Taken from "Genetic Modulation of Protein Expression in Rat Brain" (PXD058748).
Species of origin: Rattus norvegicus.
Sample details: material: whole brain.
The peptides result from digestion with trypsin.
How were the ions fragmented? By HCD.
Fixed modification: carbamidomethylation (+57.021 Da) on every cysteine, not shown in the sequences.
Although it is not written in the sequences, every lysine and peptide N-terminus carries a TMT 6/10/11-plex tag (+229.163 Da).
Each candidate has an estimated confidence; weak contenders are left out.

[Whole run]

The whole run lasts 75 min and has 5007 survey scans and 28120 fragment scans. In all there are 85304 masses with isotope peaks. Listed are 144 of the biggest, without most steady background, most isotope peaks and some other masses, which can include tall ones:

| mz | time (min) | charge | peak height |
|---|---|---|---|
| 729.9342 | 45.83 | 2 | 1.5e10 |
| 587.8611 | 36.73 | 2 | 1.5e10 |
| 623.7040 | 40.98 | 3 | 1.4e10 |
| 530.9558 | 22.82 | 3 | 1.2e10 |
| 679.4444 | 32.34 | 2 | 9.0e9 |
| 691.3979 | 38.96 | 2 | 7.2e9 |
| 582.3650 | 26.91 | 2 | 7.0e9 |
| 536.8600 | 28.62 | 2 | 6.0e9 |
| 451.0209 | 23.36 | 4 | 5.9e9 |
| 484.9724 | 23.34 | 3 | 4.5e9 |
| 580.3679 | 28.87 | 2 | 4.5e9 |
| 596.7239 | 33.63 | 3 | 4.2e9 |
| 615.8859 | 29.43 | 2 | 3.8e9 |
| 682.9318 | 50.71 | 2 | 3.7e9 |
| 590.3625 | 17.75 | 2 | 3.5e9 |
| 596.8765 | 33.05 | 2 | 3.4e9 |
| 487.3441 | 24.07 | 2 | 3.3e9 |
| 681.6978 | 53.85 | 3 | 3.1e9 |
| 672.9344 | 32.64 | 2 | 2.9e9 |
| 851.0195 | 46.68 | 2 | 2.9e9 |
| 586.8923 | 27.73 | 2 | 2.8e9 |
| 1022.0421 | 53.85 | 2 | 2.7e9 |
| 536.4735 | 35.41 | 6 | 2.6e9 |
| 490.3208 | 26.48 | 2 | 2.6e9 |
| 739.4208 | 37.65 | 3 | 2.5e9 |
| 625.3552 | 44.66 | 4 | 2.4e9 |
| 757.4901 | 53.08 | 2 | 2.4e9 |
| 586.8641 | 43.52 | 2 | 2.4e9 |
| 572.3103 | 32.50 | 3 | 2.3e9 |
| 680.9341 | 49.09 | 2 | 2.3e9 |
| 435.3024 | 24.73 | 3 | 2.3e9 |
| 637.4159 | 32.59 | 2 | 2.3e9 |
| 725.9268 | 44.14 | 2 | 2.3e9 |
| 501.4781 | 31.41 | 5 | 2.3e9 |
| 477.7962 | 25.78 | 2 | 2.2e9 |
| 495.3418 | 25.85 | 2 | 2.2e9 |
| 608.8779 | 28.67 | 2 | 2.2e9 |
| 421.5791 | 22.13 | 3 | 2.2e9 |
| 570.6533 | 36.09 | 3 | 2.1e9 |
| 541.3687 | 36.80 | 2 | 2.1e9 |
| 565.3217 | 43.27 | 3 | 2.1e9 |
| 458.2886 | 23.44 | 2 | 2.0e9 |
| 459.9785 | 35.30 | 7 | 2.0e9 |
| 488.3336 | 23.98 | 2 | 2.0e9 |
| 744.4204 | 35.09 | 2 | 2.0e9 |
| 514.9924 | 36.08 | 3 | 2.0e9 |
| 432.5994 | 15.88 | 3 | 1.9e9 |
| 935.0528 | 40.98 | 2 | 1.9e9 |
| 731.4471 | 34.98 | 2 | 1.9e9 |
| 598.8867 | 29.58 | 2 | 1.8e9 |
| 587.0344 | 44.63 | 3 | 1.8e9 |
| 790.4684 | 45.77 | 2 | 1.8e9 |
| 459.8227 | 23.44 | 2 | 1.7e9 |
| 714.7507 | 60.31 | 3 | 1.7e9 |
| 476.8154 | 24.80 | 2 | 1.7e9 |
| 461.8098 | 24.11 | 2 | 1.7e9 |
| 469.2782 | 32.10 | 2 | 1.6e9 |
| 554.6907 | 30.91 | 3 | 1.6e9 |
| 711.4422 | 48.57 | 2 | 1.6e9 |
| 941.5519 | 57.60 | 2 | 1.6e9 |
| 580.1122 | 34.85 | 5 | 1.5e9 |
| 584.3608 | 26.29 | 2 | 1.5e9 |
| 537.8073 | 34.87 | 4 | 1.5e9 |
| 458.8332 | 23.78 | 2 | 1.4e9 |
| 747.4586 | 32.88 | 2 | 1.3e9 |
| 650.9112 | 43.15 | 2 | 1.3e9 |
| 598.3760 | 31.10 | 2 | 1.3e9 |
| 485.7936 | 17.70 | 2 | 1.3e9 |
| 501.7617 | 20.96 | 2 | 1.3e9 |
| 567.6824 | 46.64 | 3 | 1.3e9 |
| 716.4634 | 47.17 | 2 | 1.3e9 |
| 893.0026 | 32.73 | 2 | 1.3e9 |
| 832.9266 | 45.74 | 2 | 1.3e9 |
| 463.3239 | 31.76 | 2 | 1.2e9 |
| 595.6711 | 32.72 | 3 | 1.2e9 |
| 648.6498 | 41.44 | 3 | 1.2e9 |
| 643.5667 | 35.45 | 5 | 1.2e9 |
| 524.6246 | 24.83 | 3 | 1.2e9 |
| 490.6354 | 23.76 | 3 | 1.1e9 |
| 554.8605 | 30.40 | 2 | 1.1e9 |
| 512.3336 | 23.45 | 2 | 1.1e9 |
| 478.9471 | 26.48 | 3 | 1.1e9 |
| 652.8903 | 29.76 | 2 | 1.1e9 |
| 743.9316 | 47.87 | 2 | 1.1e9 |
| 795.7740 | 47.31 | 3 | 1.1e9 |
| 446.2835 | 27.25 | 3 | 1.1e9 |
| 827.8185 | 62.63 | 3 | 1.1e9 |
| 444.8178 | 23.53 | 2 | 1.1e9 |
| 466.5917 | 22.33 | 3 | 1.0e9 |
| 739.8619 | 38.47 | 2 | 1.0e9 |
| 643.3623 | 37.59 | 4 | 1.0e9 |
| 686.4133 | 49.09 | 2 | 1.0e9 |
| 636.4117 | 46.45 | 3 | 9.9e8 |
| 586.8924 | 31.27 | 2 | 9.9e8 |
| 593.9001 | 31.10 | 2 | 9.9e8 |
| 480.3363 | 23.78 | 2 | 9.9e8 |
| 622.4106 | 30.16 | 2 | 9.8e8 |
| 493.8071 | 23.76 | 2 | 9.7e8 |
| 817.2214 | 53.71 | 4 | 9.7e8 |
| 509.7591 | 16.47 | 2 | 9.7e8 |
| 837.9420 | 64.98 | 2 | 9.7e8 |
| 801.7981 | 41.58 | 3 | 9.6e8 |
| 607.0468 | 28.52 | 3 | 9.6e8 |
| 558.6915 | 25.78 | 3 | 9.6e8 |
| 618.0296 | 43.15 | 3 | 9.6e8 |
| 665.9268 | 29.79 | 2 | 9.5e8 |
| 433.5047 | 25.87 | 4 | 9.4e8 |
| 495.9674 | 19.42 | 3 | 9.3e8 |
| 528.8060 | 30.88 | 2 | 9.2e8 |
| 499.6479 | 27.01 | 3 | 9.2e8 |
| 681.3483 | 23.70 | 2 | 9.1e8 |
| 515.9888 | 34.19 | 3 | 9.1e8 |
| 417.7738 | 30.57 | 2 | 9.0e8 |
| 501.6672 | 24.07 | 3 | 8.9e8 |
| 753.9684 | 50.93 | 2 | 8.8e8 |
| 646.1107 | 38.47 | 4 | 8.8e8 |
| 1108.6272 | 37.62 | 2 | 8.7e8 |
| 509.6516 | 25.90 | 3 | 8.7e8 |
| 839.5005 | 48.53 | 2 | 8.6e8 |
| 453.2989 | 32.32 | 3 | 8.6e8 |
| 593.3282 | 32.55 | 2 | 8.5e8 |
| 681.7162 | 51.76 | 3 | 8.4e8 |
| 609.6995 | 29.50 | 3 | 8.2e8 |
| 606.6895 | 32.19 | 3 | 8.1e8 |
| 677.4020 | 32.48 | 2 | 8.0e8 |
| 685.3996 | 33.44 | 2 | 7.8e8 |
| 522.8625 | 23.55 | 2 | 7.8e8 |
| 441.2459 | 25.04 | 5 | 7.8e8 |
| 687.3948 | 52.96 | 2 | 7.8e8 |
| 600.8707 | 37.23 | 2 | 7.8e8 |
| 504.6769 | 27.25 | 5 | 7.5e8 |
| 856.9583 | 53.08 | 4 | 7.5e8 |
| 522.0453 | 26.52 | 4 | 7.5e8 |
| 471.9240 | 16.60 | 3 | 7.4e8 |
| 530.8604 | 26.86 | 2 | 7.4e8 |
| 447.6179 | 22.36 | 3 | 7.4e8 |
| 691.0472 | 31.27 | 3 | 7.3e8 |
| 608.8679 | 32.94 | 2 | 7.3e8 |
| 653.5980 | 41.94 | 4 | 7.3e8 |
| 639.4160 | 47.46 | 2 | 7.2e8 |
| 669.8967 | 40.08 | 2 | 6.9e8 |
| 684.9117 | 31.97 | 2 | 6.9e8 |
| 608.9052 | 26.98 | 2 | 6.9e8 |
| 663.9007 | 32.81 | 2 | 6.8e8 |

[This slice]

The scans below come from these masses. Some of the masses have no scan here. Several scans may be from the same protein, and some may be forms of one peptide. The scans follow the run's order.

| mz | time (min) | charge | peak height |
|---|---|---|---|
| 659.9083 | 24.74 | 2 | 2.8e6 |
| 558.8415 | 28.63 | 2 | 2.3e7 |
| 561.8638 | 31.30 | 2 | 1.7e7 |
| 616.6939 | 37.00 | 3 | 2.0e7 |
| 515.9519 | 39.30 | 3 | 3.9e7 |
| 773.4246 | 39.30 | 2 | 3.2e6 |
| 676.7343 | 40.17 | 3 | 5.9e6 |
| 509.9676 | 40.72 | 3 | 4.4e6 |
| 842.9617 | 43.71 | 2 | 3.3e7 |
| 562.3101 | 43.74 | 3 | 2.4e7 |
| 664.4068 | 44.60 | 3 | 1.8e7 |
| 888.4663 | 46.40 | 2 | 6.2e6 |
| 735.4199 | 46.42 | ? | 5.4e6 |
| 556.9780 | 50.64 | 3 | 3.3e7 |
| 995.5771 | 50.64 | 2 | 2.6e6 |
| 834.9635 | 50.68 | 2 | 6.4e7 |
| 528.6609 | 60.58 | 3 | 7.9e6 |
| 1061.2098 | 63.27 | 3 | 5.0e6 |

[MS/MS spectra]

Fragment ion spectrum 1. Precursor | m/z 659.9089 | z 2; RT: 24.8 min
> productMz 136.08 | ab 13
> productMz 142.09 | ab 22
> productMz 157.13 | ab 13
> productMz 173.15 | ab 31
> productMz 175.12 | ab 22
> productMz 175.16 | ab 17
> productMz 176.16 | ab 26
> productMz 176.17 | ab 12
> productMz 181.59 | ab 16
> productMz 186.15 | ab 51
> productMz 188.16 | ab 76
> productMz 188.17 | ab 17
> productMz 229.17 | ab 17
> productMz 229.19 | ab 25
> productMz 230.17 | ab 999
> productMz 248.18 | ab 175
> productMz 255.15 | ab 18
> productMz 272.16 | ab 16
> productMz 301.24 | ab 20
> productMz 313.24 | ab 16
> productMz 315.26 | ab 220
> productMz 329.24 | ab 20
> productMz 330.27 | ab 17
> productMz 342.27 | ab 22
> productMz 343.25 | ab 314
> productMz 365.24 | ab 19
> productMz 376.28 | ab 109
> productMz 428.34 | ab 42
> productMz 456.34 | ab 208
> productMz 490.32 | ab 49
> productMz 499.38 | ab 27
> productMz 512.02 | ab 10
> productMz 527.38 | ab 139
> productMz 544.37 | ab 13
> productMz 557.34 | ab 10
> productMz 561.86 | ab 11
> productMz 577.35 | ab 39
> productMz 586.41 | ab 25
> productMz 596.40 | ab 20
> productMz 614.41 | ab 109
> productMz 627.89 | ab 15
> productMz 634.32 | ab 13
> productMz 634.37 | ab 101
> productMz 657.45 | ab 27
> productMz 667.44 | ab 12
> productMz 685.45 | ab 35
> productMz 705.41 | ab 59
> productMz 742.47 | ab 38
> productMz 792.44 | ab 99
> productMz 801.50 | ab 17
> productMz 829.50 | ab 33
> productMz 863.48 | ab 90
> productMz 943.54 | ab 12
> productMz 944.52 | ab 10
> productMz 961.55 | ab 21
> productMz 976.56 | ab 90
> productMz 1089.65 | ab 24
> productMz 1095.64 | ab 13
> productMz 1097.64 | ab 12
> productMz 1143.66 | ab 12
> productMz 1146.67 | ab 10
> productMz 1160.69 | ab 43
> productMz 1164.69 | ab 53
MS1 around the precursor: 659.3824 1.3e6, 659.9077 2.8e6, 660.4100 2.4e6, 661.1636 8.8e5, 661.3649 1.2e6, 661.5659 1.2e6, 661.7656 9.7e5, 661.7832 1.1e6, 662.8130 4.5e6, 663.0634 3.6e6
What each peak is:
y1 +K: 376.28
y2 +N: 490.32
y3 +S: 577.35
y4 +G: 634.37
y5 +A: 705.41
y6 +S: 792.44
y7 +A: 863.48
y8 +L: 976.56
b1 +L: 343.25
b2 +L: 456.34
b3 +A: 527.38
b4 +S: 614.41
b5 +A: 685.45
b6 +G: 742.47
b7 +S: 829.50
b8 +N: 943.54
b4-H2O: 596.40
b5-H2O: 667.44
a1: 315.26
a2: 428.34
a3: 499.38
a4: 586.41
a5: 657.45
a7: 801.50
LAS internal: 272.16
tag ion: 230.17
Possible identities:
- LLASAGSNK, probability 0.99
From: Ribosome quality control complex subunit NEMF (Nemf, A0A8I6A9M7)

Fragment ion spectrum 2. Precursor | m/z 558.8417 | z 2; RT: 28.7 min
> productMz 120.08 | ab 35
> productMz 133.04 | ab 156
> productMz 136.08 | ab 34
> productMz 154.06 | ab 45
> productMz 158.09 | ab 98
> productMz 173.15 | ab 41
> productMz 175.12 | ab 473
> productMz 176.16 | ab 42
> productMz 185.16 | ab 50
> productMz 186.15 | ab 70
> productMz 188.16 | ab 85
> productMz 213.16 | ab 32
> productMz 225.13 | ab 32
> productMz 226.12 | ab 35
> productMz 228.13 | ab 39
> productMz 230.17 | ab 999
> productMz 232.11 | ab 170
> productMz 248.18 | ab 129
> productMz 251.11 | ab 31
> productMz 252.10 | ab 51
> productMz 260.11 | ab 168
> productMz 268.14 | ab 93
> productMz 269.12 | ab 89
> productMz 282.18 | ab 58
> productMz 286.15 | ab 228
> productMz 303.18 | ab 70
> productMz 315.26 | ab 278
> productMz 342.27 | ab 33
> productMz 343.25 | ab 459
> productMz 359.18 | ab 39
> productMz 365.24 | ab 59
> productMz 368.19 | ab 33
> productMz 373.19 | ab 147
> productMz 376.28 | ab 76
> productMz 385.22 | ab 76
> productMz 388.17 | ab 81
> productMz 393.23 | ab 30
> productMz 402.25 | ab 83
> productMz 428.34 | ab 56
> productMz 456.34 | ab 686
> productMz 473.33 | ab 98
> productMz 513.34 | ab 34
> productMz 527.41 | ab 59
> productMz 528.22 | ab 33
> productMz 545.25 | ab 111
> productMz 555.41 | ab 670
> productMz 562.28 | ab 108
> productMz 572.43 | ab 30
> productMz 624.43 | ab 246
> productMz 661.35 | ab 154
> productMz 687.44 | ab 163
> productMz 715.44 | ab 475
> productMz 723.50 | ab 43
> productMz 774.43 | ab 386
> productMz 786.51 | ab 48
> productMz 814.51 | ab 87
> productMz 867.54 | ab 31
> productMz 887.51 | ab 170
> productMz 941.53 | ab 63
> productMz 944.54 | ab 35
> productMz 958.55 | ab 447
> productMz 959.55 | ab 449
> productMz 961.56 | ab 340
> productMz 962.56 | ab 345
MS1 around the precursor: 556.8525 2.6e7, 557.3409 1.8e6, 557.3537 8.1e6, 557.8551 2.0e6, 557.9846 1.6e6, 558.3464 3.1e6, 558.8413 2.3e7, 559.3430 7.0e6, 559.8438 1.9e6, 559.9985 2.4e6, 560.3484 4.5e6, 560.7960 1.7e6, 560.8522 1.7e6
What each peak is:
y1 +R: 175.12
y2 +Q: 303.18
y3 +V: 402.25
y4 +C: 562.28
y5 +V: 661.35
y6 +L: 774.43
b1 +I: 343.25
b2 +L: 456.34
b3 +V: 555.41
b4 +C: 715.44
b5 +V: 814.51
y1-NH3: 158.09
y2-NH3: 286.15
y3-NH3: 385.22
y4-NH3: 545.25
a1: 315.26
a2: 428.34
a3: 527.41
a4: 687.44
a5: 786.51
LV-CO internal: 185.16
LV internal: 213.16
VQ internal: 228.13
VC-CO internal: 232.11
VC internal: 260.11
VCV internal: 359.18
LVC internal: 373.19
CVQ internal: 388.17
immonium C(cam): 133.04
tag ion: 230.17
Possible identities:
- ILVCVQR, probability 0.85
- LLVCVQR, probability 0.10
From: Ribosome quality control complex subunit NEMF (Nemf, A0A8I6A9M7)

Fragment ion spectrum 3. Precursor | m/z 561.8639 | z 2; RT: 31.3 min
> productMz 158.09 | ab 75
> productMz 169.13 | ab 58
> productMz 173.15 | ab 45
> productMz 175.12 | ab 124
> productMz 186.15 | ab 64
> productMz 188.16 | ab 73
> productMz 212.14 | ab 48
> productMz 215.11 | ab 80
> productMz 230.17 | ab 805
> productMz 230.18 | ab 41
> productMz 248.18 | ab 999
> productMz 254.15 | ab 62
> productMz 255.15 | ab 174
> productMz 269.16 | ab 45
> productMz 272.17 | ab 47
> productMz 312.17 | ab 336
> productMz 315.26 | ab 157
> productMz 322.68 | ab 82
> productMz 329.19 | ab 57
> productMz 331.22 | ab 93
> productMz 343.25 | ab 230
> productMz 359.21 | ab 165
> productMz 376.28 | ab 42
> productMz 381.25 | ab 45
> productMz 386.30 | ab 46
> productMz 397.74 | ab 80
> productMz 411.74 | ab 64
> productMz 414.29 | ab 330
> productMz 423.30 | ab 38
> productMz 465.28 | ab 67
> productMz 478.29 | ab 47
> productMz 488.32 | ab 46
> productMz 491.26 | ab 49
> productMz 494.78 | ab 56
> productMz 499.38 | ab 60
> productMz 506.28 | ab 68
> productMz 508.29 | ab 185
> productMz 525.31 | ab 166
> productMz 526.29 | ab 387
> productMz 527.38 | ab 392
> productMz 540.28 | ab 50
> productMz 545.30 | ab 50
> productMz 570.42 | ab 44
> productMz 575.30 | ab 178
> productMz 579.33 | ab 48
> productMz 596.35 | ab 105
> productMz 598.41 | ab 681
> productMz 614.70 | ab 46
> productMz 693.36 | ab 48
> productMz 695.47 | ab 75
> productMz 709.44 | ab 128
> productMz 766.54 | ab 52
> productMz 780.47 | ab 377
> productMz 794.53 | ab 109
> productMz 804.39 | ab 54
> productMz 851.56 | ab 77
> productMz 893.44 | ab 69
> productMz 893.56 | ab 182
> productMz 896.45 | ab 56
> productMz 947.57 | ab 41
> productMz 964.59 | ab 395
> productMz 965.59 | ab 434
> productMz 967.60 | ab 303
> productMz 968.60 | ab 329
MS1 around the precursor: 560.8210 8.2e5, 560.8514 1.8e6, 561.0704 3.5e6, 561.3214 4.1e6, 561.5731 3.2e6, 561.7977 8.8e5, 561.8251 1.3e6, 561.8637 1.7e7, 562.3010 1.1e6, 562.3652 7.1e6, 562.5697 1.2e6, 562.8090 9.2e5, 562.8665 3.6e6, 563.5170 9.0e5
What each peak is:
y1 +R: 175.12
y2 +P: 272.17
y3 +G: 329.19
y5 +PV: 525.31
y6 +A: 596.35
y7 +L: 709.44
y8 +A: 780.47
b1 +L: 343.25
b2 +A: 414.29
b3 +L: 527.38
b4 +A: 598.41
b5 +P: 695.47
b6 +V: 794.53
b7 +G: 851.56
y1-NH3: 158.09
y2-NH3: 255.15
y3-NH3: 312.17
y5-NH3: 508.29
y6-NH3: 579.33
a1: 315.26
a2: 386.30
a3: 499.38
a4: 570.42
a6: 766.54
PVG internal: 254.15
tag ion: 230.17
Possible identities:
- LALAPVGPR, probability 0.99
From: Phosphatidylinositol 4,5-bisphosphate 5-phosphatase A (Inpp5j, Q9JMC1)

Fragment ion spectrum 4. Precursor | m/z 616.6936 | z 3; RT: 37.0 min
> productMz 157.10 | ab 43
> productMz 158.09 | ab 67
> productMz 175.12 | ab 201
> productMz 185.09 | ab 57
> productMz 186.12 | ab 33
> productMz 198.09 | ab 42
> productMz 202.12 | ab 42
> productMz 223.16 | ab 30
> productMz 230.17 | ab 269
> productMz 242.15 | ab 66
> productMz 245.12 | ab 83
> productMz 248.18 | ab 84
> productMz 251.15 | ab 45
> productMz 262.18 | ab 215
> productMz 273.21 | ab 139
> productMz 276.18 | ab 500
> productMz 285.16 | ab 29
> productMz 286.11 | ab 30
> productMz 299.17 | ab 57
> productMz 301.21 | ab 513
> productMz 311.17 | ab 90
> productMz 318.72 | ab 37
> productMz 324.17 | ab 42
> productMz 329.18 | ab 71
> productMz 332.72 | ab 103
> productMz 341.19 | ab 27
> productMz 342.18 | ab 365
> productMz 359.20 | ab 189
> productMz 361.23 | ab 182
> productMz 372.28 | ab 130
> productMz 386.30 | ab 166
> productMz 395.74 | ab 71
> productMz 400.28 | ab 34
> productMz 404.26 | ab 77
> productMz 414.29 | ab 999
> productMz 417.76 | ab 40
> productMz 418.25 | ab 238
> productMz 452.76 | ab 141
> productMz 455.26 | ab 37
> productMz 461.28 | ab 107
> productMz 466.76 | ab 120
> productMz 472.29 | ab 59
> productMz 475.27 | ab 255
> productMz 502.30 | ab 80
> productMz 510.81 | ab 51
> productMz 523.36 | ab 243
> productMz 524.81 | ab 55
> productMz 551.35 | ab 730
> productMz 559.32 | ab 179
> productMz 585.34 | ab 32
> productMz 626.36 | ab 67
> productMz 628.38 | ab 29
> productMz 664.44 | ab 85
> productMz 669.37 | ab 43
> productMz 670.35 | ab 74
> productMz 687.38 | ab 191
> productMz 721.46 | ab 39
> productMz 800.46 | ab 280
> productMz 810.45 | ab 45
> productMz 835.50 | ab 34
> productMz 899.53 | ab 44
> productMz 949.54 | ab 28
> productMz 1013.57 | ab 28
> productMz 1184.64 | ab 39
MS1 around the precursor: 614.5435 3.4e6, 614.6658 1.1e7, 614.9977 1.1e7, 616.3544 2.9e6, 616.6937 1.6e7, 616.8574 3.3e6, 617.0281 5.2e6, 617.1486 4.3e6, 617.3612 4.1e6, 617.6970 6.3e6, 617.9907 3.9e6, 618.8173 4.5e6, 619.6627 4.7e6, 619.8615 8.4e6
What each peak is:
y1 +R: 175.12
y3 +PS: 359.20
y4 +L: 472.29
y5 +S: 559.32
y6 +Q: 687.38
y7 +L: 800.46
y8 +V: 899.53
y9 +N: 1013.57
y11 +GN: 1184.64
b1 +A: 301.21
b2 +L: 414.29
b3 +H: 551.35
b3 2+: 276.18
b4 +L: 664.44
b4 2+: 332.72
b5 +G: 721.46
b5 2+: 361.23
b6 +N: 835.50
b6 2+: 418.25
b7 +N: 949.54
b7 2+: 475.27
b8 2+ +V: 524.81
y1-NH3: 158.09
y2-NH3: 245.12
y3-H2O: 341.19
y3-NH3: 342.18
y4-NH3: 455.26
y6-H2O: 669.37
y6-NH3: 670.35
b7-NH3 2+: 466.76
a1: 273.21
a2: 386.30
a3: 523.36
PS-CO internal: 157.10
PS internal: 185.09
LH-CO internal: 223.16
LQ internal: 242.15
LH internal: 251.15
LGN internal: 285.16
GNN internal: 286.11
LQS-H2O internal: 311.17
LQS internal: 329.18
tag ion: 230.17
Possible identities:
- ALHLGNNVLQSLPSR, probability 0.99
From: Volume-regulated anion channel subunit LRRC8A (Lrrc8a, Q4V8I7)

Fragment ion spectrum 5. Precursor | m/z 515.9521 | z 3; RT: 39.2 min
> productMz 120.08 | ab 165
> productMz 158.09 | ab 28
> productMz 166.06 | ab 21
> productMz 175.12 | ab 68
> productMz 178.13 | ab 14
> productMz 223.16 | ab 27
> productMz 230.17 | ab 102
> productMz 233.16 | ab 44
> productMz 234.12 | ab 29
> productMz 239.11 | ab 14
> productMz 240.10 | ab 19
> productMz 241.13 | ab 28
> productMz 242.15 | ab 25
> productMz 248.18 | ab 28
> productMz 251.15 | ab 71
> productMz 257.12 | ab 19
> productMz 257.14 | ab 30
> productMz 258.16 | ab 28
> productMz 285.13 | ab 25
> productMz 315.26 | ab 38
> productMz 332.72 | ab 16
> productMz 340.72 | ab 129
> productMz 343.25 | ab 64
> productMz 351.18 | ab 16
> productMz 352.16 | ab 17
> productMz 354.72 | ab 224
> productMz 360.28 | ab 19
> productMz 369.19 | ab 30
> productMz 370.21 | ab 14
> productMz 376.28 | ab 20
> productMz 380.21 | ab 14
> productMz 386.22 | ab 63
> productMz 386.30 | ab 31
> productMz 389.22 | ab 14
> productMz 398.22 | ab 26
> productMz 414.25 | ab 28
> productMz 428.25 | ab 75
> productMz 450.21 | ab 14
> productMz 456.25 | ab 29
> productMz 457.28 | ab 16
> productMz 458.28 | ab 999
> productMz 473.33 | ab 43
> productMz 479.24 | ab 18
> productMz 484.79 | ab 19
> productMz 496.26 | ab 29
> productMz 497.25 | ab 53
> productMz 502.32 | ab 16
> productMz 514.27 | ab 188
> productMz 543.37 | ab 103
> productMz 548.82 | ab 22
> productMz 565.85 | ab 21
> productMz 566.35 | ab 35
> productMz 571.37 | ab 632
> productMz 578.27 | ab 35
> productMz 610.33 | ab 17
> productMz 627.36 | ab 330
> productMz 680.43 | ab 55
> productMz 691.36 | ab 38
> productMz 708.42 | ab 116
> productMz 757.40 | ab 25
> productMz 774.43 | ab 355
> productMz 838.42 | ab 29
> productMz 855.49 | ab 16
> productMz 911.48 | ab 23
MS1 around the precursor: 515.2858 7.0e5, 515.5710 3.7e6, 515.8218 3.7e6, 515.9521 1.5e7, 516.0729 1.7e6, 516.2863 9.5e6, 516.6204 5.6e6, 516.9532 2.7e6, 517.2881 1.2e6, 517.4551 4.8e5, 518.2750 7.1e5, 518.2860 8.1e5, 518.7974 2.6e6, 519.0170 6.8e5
What each peak is:
y1 +R: 175.12
y3 +QM[Oxidation]: 450.21
y4 +Q: 578.27
y5 +L: 691.36
y6 +F: 838.42
b1 +I: 343.25
b2 +D: 458.28
b3 +L: 571.37
b4 +H: 708.42
b4 2+: 354.72
b5 +F: 855.49
b5 2+: 428.25
b6 2+ +L: 484.79
b7 2+ +Q: 548.82
y1-NH3: 158.09
y2-CH4SO: 258.16
y3-CH4SO: 386.22
y4-CH4SO: 514.27
y5-CH4SO: 627.36
y6-CH4SO: 774.43
y7-CH4SO: 911.48
a1: 315.26
a3: 543.37
a4: 680.43
LH-CO internal: 223.16
LQ internal: 242.15
LH internal: 251.15
QQ internal: 257.12
HF-CO internal: 257.14
HF internal: 285.13
LQQ internal: 370.21
FLQ internal: 389.22
LHF internal: 398.22
immonium F: 120.08
tag ion: 230.17
Possible identities:
- IDLHFLQQM[Oxidation]R, probability 0.99
From: Deaminated glutathione amidase (Nit1, Q7TQ94)

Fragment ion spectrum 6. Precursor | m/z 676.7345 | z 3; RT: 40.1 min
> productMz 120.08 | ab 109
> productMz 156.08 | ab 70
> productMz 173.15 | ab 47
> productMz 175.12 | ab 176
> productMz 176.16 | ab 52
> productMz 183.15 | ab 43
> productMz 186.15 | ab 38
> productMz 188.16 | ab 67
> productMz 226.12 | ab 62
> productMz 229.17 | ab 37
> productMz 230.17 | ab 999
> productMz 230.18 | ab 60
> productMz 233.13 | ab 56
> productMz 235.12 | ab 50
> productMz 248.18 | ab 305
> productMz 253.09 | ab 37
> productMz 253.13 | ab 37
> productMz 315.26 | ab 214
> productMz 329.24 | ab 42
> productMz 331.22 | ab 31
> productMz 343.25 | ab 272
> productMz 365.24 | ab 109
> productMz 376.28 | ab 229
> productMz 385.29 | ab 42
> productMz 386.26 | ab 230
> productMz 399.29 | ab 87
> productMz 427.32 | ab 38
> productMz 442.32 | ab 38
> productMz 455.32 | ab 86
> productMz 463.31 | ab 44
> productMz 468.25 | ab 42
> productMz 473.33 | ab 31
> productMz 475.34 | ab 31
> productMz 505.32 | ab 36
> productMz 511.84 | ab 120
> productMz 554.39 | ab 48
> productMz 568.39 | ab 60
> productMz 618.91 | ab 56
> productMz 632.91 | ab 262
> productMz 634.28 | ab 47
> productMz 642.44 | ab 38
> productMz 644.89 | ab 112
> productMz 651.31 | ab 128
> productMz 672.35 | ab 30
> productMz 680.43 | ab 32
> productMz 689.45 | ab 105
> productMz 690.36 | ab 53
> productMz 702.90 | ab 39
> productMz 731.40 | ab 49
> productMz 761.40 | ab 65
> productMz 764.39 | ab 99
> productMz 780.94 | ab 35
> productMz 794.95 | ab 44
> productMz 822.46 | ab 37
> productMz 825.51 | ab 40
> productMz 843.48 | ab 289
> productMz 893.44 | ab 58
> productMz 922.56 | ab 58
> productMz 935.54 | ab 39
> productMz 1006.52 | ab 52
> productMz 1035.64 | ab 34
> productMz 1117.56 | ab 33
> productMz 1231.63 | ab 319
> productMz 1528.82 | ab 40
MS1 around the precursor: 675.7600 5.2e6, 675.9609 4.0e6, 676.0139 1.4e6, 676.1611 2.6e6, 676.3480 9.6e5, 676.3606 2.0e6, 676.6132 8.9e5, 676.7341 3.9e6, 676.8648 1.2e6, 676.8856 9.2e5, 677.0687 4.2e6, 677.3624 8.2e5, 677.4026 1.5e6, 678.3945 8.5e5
What each peak is:
y1 +R: 175.12
y5: 651.31
y6 +L: 764.39
y7 +E: 893.44
y8 +L: 1006.52
y10 +PQ: 1231.63
y11 2+ +K: 794.95
y12 2+ +P: 843.48
b1 +L: 343.25
b3 2+ +PK: 399.29
b5 2+ +PQ: 511.84
b6 2+ +L: 568.39
b7 2+ +E: 632.91
b8 2+ +L: 689.45
y5-NH3: 634.28
y9-NH3: 1117.56
a1: 315.26
PQLE internal: 468.25
PKPQ internal: 680.43
PKPQLE internal: 922.56
tag ion: 230.17
Possible identities:
- LPKPQLELPYSER, probability 0.99
From: Serine/threonine-protein kinase LMTK2 (Lmtk2, D3ZBH5)

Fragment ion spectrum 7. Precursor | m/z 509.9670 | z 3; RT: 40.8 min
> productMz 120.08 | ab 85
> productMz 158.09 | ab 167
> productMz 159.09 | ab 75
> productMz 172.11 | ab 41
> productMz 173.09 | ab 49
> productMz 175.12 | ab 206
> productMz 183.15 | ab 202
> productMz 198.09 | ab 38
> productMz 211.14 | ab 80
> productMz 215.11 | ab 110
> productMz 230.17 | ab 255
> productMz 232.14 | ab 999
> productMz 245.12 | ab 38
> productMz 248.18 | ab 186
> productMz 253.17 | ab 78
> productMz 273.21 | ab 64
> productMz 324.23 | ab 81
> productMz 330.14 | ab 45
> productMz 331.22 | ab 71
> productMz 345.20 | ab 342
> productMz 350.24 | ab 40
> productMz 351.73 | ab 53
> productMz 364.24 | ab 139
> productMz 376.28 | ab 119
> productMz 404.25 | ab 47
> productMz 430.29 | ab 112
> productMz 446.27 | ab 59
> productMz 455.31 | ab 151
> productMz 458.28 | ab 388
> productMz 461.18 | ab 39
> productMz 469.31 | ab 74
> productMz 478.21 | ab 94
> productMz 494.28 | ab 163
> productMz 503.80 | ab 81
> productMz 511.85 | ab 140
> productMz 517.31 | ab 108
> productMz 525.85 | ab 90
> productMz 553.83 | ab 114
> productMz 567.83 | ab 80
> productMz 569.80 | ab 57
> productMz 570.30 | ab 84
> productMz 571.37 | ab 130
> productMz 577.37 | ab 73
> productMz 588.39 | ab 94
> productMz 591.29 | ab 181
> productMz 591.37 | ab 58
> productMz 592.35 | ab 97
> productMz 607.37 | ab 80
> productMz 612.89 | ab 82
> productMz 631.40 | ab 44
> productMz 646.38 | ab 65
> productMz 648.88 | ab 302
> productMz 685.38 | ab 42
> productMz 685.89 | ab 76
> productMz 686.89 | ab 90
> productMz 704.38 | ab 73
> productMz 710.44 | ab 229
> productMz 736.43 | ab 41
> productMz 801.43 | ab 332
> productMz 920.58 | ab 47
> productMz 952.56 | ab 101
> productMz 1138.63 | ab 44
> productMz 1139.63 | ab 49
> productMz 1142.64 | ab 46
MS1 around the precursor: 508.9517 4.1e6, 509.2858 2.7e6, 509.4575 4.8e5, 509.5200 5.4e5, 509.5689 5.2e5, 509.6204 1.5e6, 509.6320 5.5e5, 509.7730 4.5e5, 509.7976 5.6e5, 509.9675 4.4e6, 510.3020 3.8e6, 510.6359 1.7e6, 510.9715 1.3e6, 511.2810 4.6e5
What each peak is:
y1 +R: 175.12
y2 +G: 232.14
y4 +MD: 478.21
y5 +L: 591.29
y6 +I: 704.38
y7 +P: 801.43
y10 2+ +ILR: 592.35
b1 +D: 345.20
b2 +I: 458.28
b3 +L: 571.37
b4 2+ +R: 364.24
b6 2+ +PI: 469.31
b7 2+ +L: 525.85
b8 2+ +M: 591.37
b9 2+ +D: 648.88
y1-NH3: 158.09
y2-NH3: 215.11
y3-NH3: 330.14
y4-NH3: 461.18
b4-NH3: 710.44
b5-NH3 2+: 404.25
b6-NH3: 920.58
a2: 430.29
PI-CO internal: 183.15
PI internal: 211.14
PIL internal: 324.23
tag ion: 230.17
Possible identities:
- DILRPILMDGR, probability 0.99
From: von Willebrand factor A domain-containing protein 5A (Vwa5al1, D4A1U8)

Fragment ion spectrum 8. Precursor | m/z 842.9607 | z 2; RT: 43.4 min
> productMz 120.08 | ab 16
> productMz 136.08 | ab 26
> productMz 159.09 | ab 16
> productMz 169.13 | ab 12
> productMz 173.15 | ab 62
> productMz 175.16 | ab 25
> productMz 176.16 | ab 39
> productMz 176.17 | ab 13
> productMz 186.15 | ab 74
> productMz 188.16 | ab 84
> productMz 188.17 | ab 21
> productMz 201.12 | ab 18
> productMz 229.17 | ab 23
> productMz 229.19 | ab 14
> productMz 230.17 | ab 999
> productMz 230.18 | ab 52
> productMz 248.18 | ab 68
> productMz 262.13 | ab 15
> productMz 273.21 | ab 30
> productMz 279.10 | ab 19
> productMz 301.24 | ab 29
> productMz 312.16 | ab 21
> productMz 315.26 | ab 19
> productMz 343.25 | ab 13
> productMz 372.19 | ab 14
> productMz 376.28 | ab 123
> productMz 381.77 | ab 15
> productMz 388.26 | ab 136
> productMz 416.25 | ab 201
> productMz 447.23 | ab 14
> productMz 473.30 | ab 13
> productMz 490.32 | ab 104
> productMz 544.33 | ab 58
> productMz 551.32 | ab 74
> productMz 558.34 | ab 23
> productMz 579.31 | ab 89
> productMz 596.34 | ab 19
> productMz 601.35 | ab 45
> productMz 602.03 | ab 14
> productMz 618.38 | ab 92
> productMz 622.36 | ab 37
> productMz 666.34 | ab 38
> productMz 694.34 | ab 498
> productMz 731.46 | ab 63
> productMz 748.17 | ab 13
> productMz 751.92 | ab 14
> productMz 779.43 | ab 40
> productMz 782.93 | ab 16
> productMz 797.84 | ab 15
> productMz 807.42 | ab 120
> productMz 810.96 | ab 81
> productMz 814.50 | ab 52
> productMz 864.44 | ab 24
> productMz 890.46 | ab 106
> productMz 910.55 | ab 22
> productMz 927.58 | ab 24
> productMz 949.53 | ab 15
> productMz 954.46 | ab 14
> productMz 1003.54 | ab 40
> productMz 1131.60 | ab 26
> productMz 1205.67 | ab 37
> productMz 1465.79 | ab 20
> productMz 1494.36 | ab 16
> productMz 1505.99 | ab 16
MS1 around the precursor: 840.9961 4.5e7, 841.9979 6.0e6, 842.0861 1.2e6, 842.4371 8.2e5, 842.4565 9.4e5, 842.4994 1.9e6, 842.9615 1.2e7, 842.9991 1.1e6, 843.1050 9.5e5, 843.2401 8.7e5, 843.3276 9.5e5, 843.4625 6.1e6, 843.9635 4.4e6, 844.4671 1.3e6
What each peak is:
y1 +K: 376.28
y2 +N: 490.32
y3 +Q: 618.38
y4 +I: 731.46
b1 +W: 416.25
b2 +Y: 579.31
b3 +D: 694.34
b4 +L: 807.42
b5 +M[Oxidation]: 954.46
y2-NH3: 473.30
y3-NH3: 601.35
y5-CH4SO: 814.50
y6-CH4SO: 927.58
y8-CH4SO: 1205.67
b5-CH4SO: 890.46
b6-CH4SO: 1003.54
b7-CH4SO: 1131.60
a1: 388.26
a2: 551.32
a3: 666.34
a4: 779.43
parent-CH4SO 2+: 810.96
YD internal: 279.10
immonium Y: 136.08
immonium W: 159.09
tag ion: 230.17
Possible identities:
- WYDLM[Oxidation]IQNK, probability 0.99
From: Succinate-semialdehyde dehydrogenase, mitochondrial (Aldh5a1, A0ABK0LYL6)

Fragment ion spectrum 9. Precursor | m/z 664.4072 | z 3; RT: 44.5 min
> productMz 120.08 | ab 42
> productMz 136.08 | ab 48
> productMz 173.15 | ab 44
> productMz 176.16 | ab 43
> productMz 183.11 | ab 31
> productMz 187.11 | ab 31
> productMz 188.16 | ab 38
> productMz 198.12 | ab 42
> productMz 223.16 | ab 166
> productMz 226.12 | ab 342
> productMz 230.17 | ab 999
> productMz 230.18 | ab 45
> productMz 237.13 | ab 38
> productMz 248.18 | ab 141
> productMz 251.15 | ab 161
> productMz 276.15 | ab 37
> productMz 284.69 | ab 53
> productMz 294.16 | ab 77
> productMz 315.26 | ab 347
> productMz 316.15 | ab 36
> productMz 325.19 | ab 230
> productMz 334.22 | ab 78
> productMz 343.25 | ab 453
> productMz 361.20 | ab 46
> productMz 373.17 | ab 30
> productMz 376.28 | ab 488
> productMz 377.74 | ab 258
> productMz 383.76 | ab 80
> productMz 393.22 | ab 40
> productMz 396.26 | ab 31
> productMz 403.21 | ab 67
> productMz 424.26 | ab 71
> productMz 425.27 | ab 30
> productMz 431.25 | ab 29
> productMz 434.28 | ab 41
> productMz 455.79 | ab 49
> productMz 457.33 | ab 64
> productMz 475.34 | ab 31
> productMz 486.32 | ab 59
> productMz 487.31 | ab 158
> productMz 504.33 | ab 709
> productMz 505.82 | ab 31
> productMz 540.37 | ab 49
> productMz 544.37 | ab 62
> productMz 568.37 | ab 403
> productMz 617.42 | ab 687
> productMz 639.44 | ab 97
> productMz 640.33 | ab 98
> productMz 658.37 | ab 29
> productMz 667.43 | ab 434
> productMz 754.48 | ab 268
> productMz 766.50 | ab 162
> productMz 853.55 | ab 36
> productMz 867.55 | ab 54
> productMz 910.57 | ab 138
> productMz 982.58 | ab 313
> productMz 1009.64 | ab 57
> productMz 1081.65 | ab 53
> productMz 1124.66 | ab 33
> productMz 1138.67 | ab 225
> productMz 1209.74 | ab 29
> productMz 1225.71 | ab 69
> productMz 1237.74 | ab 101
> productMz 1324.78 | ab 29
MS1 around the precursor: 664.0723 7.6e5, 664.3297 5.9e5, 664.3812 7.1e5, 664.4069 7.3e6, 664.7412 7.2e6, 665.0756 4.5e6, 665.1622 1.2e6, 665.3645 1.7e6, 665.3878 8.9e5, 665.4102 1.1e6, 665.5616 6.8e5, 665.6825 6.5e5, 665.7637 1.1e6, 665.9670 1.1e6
What each peak is:
y1 +K: 376.28
y2 +Q: 504.33
y3 +L: 617.42
y4 +H: 754.48
y4 2+: 377.74
y5 +V: 853.55
y6 +G: 910.57
y6 2+: 455.79
y7 +V: 1009.64
y8 +D: 1124.66
y9 +T: 1225.71
y10 +V: 1324.78
b1 +L: 343.25
b3 +PQ: 568.37
b4 +V: 667.43
b5 +V: 766.50
b6 +T: 867.55
b7 +D: 982.58
b8 +V: 1081.65
b9 +G: 1138.67
b10 +V: 1237.74
y2-H2O: 486.32
y2-NH3: 487.31
a1: 315.26
a3: 540.37
a4: 639.44
a10: 1209.74
PQ-CO internal: 198.12
HL-CO internal: 223.16
PQ internal: 226.12
VH internal: 237.13
HL internal: 251.15
GVH internal: 294.16
VTD internal: 316.15
PQV internal: 325.19
TDVG internal: 373.17
VGVH internal: 393.22
PQVV internal: 424.26
PQVVTD internal: 640.33
tag ion: 230.17
Possible identities:
- LPQVVTDVGVHLQK, probability 0.99
From: Volume-regulated anion channel subunit LRRC8A (Lrrc8a, Q4V8I7)

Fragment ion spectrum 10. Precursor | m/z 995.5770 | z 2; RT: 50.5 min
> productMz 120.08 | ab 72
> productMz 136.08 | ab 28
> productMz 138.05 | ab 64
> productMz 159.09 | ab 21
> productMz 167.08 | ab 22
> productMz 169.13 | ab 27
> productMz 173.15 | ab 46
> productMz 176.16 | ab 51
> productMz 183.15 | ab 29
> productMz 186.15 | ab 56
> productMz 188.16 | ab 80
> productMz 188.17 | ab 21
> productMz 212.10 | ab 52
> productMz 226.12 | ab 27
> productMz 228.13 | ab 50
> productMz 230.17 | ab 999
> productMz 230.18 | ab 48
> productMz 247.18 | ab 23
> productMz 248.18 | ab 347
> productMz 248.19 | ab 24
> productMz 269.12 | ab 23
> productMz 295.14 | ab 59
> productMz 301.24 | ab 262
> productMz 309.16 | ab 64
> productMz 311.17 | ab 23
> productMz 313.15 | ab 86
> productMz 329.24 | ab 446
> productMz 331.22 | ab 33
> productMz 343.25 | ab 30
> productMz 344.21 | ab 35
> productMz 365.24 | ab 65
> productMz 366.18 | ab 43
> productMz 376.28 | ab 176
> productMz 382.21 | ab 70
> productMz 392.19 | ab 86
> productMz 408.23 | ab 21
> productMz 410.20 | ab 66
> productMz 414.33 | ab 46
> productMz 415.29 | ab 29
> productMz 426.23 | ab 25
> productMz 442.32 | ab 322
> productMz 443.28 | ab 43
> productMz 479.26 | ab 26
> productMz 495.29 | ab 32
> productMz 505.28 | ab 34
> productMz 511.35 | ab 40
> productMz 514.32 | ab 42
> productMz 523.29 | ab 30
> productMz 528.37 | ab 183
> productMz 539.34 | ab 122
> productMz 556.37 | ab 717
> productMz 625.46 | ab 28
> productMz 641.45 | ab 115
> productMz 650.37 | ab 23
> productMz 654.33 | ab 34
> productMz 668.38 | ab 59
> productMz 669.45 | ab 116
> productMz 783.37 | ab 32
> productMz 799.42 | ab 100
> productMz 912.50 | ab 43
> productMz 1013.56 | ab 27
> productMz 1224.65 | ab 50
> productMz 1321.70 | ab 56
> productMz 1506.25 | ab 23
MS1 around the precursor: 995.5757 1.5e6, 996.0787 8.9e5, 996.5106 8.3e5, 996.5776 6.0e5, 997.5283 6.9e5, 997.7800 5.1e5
What each peak is:
y1 +K: 376.28
y2 +Y: 539.34
y3 +E: 668.38
y4 +M: 799.42
y5 +I: 912.50
y6 +T: 1013.56
y8 +PN: 1224.65
y9 +P: 1321.70
b1 +V: 329.24
b2 +L: 442.32
b3 +N: 556.37
b4 +L: 669.45
y3-H2O: 650.37
a1: 301.24
a2: 414.33
a3: 528.37
a4: 641.45
PN internal: 212.10
LN internal: 228.13
PNT-H2O internal: 295.14
PPN internal: 309.16
PNT internal: 313.15
PPNT internal: 410.20
PNTI internal: 426.23
PPNTI internal: 523.29
PPNTIM internal: 654.33
immonium Y: 136.08
tag ion: 230.17
Possible identities:
- VLNLPPNTIMEYK, probability 0.99
From: Eukaryotic translation initiation factor 4E type 2 (Eif4e2, A0A0U1RRU1)

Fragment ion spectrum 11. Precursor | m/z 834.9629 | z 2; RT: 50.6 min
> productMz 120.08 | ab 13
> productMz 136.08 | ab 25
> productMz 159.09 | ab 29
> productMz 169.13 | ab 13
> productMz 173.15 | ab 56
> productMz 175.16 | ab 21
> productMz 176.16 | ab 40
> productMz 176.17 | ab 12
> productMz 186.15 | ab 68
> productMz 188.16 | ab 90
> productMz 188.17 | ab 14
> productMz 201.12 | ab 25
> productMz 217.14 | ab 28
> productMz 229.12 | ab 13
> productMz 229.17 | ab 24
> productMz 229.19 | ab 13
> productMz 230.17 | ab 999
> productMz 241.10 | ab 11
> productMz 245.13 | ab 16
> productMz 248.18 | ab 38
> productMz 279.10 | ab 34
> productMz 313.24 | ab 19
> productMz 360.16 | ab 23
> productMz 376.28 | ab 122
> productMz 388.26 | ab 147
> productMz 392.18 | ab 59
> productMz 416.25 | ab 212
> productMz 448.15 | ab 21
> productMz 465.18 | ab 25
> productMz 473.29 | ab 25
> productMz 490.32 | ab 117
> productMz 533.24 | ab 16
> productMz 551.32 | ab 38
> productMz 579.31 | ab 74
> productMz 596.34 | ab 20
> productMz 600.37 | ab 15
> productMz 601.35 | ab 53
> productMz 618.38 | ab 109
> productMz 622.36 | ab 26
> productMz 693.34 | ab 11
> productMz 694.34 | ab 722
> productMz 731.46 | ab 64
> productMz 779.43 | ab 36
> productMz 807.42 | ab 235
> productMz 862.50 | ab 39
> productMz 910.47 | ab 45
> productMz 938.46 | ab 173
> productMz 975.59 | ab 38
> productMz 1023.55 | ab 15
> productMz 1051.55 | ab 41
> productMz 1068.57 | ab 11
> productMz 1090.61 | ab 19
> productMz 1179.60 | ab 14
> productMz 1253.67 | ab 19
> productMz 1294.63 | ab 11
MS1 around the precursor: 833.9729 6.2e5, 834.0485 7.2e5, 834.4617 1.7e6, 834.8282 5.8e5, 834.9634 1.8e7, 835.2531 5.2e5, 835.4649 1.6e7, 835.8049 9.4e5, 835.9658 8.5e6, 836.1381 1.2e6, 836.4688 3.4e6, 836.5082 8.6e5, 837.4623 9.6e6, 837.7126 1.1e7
Relative to scan 8, the neutral mass is about 16.00 Da lighter. Shared peaks include scan 8's b1, b2, b3, b4, y1, y2, y3 and y4. Shifted by that mass: scan 8's b5 to 938.46.
What each peak is:
y1 +K: 376.28
y2 +N: 490.32
y3 +Q: 618.38
y4 +I: 731.46
y5 +M: 862.50
y6 +L: 975.59
y7 +D: 1090.61
y8 +Y: 1253.67
b1 +W: 416.25
b2 +Y: 579.31
b3 +D: 694.34
b4 +L: 807.42
b5 +M: 938.46
b6 +I: 1051.55
b7 +Q: 1179.60
y2-NH3: 473.29
y3-H2O: 600.37
y3-NH3: 601.35
a1: 388.26
a2: 551.32
a4: 779.43
a5: 910.47
a6: 1023.55
DL-CO internal: 201.12
LM-CO internal: 217.14
DL internal: 229.12
LM internal: 245.13
YD internal: 279.10
DLM internal: 360.16
YDL internal: 392.18
immonium Y: 136.08
immonium W: 159.09
tag ion: 230.17
Possible identities:
- WYDLMIQNK, probability 0.99
From: Succinate-semialdehyde dehydrogenase, mitochondrial (Aldh5a1, A0ABK0LYL6)

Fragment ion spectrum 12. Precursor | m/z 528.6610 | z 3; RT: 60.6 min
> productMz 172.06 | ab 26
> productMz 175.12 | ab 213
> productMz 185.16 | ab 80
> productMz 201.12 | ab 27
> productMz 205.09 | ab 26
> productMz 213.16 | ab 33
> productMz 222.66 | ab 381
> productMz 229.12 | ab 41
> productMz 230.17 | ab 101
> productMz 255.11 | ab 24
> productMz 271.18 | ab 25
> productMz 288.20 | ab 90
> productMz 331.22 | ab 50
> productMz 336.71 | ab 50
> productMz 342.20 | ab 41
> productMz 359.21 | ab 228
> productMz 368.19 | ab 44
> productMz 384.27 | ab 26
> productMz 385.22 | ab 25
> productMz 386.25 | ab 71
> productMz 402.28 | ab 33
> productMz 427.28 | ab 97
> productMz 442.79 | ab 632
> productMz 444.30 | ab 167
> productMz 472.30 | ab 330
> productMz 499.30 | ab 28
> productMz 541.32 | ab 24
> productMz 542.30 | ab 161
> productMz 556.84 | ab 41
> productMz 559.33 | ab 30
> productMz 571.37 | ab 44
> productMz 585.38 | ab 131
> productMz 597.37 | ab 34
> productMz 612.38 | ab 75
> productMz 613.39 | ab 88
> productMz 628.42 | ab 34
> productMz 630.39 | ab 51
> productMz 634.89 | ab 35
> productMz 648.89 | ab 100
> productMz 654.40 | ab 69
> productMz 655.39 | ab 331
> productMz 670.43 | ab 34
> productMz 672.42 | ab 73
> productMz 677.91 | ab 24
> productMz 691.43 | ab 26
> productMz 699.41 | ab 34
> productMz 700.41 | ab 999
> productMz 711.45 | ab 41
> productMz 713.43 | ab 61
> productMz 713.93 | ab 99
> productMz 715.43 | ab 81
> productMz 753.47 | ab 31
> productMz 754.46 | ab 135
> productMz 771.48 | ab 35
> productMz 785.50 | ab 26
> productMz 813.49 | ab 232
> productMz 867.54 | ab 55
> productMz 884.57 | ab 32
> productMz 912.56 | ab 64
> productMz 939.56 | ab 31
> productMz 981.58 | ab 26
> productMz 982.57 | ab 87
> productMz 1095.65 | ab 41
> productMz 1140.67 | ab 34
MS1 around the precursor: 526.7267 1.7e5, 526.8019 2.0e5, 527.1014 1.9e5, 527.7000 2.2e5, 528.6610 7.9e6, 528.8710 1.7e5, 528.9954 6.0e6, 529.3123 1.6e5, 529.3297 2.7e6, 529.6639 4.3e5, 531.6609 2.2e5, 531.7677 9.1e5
What each peak is:
y1 +R: 175.12
y2 +I: 288.20
y3 +R: 444.30
y3 2+: 222.66
y4 +D: 559.33
y5 +L: 672.42
y5 2+: 336.71
y6 +V: 771.48
y6 2+: 386.25
y7 +L: 884.57
y7 2+: 442.79
y9 2+ +ID: 556.84
y10 2+ +I: 613.39
b1 +E: 359.21
b2 +I: 472.30
b3 +I: 585.38
b4 +D: 700.41
b5 +L: 813.49
b6 +V: 912.56
b8 +LD: 1140.67
b9 2+ +R: 648.89
y2-NH3: 271.18
y3-NH3: 427.28
y4-H2O: 541.32
y4-NH3: 542.30
y5-H2O: 654.40
y5-NH3: 655.39
y6-H2O: 753.47
y6-NH3: 754.46
y7-NH3: 867.54
y8-H2O: 981.58
y8-NH3: 982.57
y9-NH3: 1095.65
a1: 331.22
a5: 785.50
LV-CO internal: 185.16
ID-CO internal: 201.12
LV internal: 213.16
ID internal: 229.12
IID internal: 342.20
LDR internal: 385.22
tag ion: 230.17
Possible identities:
- EIIDLVLDRIR, probability 0.99
From: Tubulin alpha-1A chain (Tuba1a, P68370) (or a close relative)

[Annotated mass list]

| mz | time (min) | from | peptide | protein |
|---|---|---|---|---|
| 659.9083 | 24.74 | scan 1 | LLASAGSNK | Nemf |
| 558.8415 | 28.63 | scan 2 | ILVCVQR | Nemf |
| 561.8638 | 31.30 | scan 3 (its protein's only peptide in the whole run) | LALAPVGPR | Inpp5j (rests on one peptide) |
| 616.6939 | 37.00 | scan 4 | ALHLGNNVLQSLPSR | Lrrc8a |
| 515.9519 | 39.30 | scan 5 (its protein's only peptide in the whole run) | IDLHFLQQM[Oxidation]R | Nit1 (rests on one peptide) |
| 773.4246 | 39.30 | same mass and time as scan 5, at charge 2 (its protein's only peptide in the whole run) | IDLHFLQQM[Oxidation]R | Nit1 (rests on one peptide) |
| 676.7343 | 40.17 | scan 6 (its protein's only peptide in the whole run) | LPKPQLELPYSER | Lmtk2 (rests on one peptide) |
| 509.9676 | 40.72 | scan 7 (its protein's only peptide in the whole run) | DILRPILMDGR | Vwa5al1 (rests on one peptide) |
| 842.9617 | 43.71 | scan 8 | WYDLM[Oxidation]IQNK | Aldh5a1 |
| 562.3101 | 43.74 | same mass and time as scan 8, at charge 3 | WYDLM[Oxidation]IQNK | Aldh5a1 |
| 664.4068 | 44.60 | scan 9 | LPQVVTDVGVHLQK | Lrrc8a |
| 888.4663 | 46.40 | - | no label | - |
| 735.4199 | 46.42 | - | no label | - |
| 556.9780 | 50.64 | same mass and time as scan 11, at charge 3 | WYDLMIQNK | Aldh5a1 |
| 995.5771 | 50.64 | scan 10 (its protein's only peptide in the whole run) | VLNLPPNTIMEYK | Eif4e2 (rests on one peptide) |
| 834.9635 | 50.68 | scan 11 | WYDLMIQNK | Aldh5a1 |
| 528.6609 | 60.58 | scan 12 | EIIDLVLDRIR | Tuba1a (or a close relative) |
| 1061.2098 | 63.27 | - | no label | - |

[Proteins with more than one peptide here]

- Scans 1 and 2: 2 peptides of Ribosome quality control complex subunit NEMF (Nemf, A0A8I6A9M7). These scans cover residues 226-232 and 888-896 of its 1066 residues.
- Scans 4 and 9: 2 peptides of Volume-regulated anion channel subunit LRRC8A (Lrrc8a, Q4V8I7). These scans cover residues 558-571 and 735-749 of its 810 residues.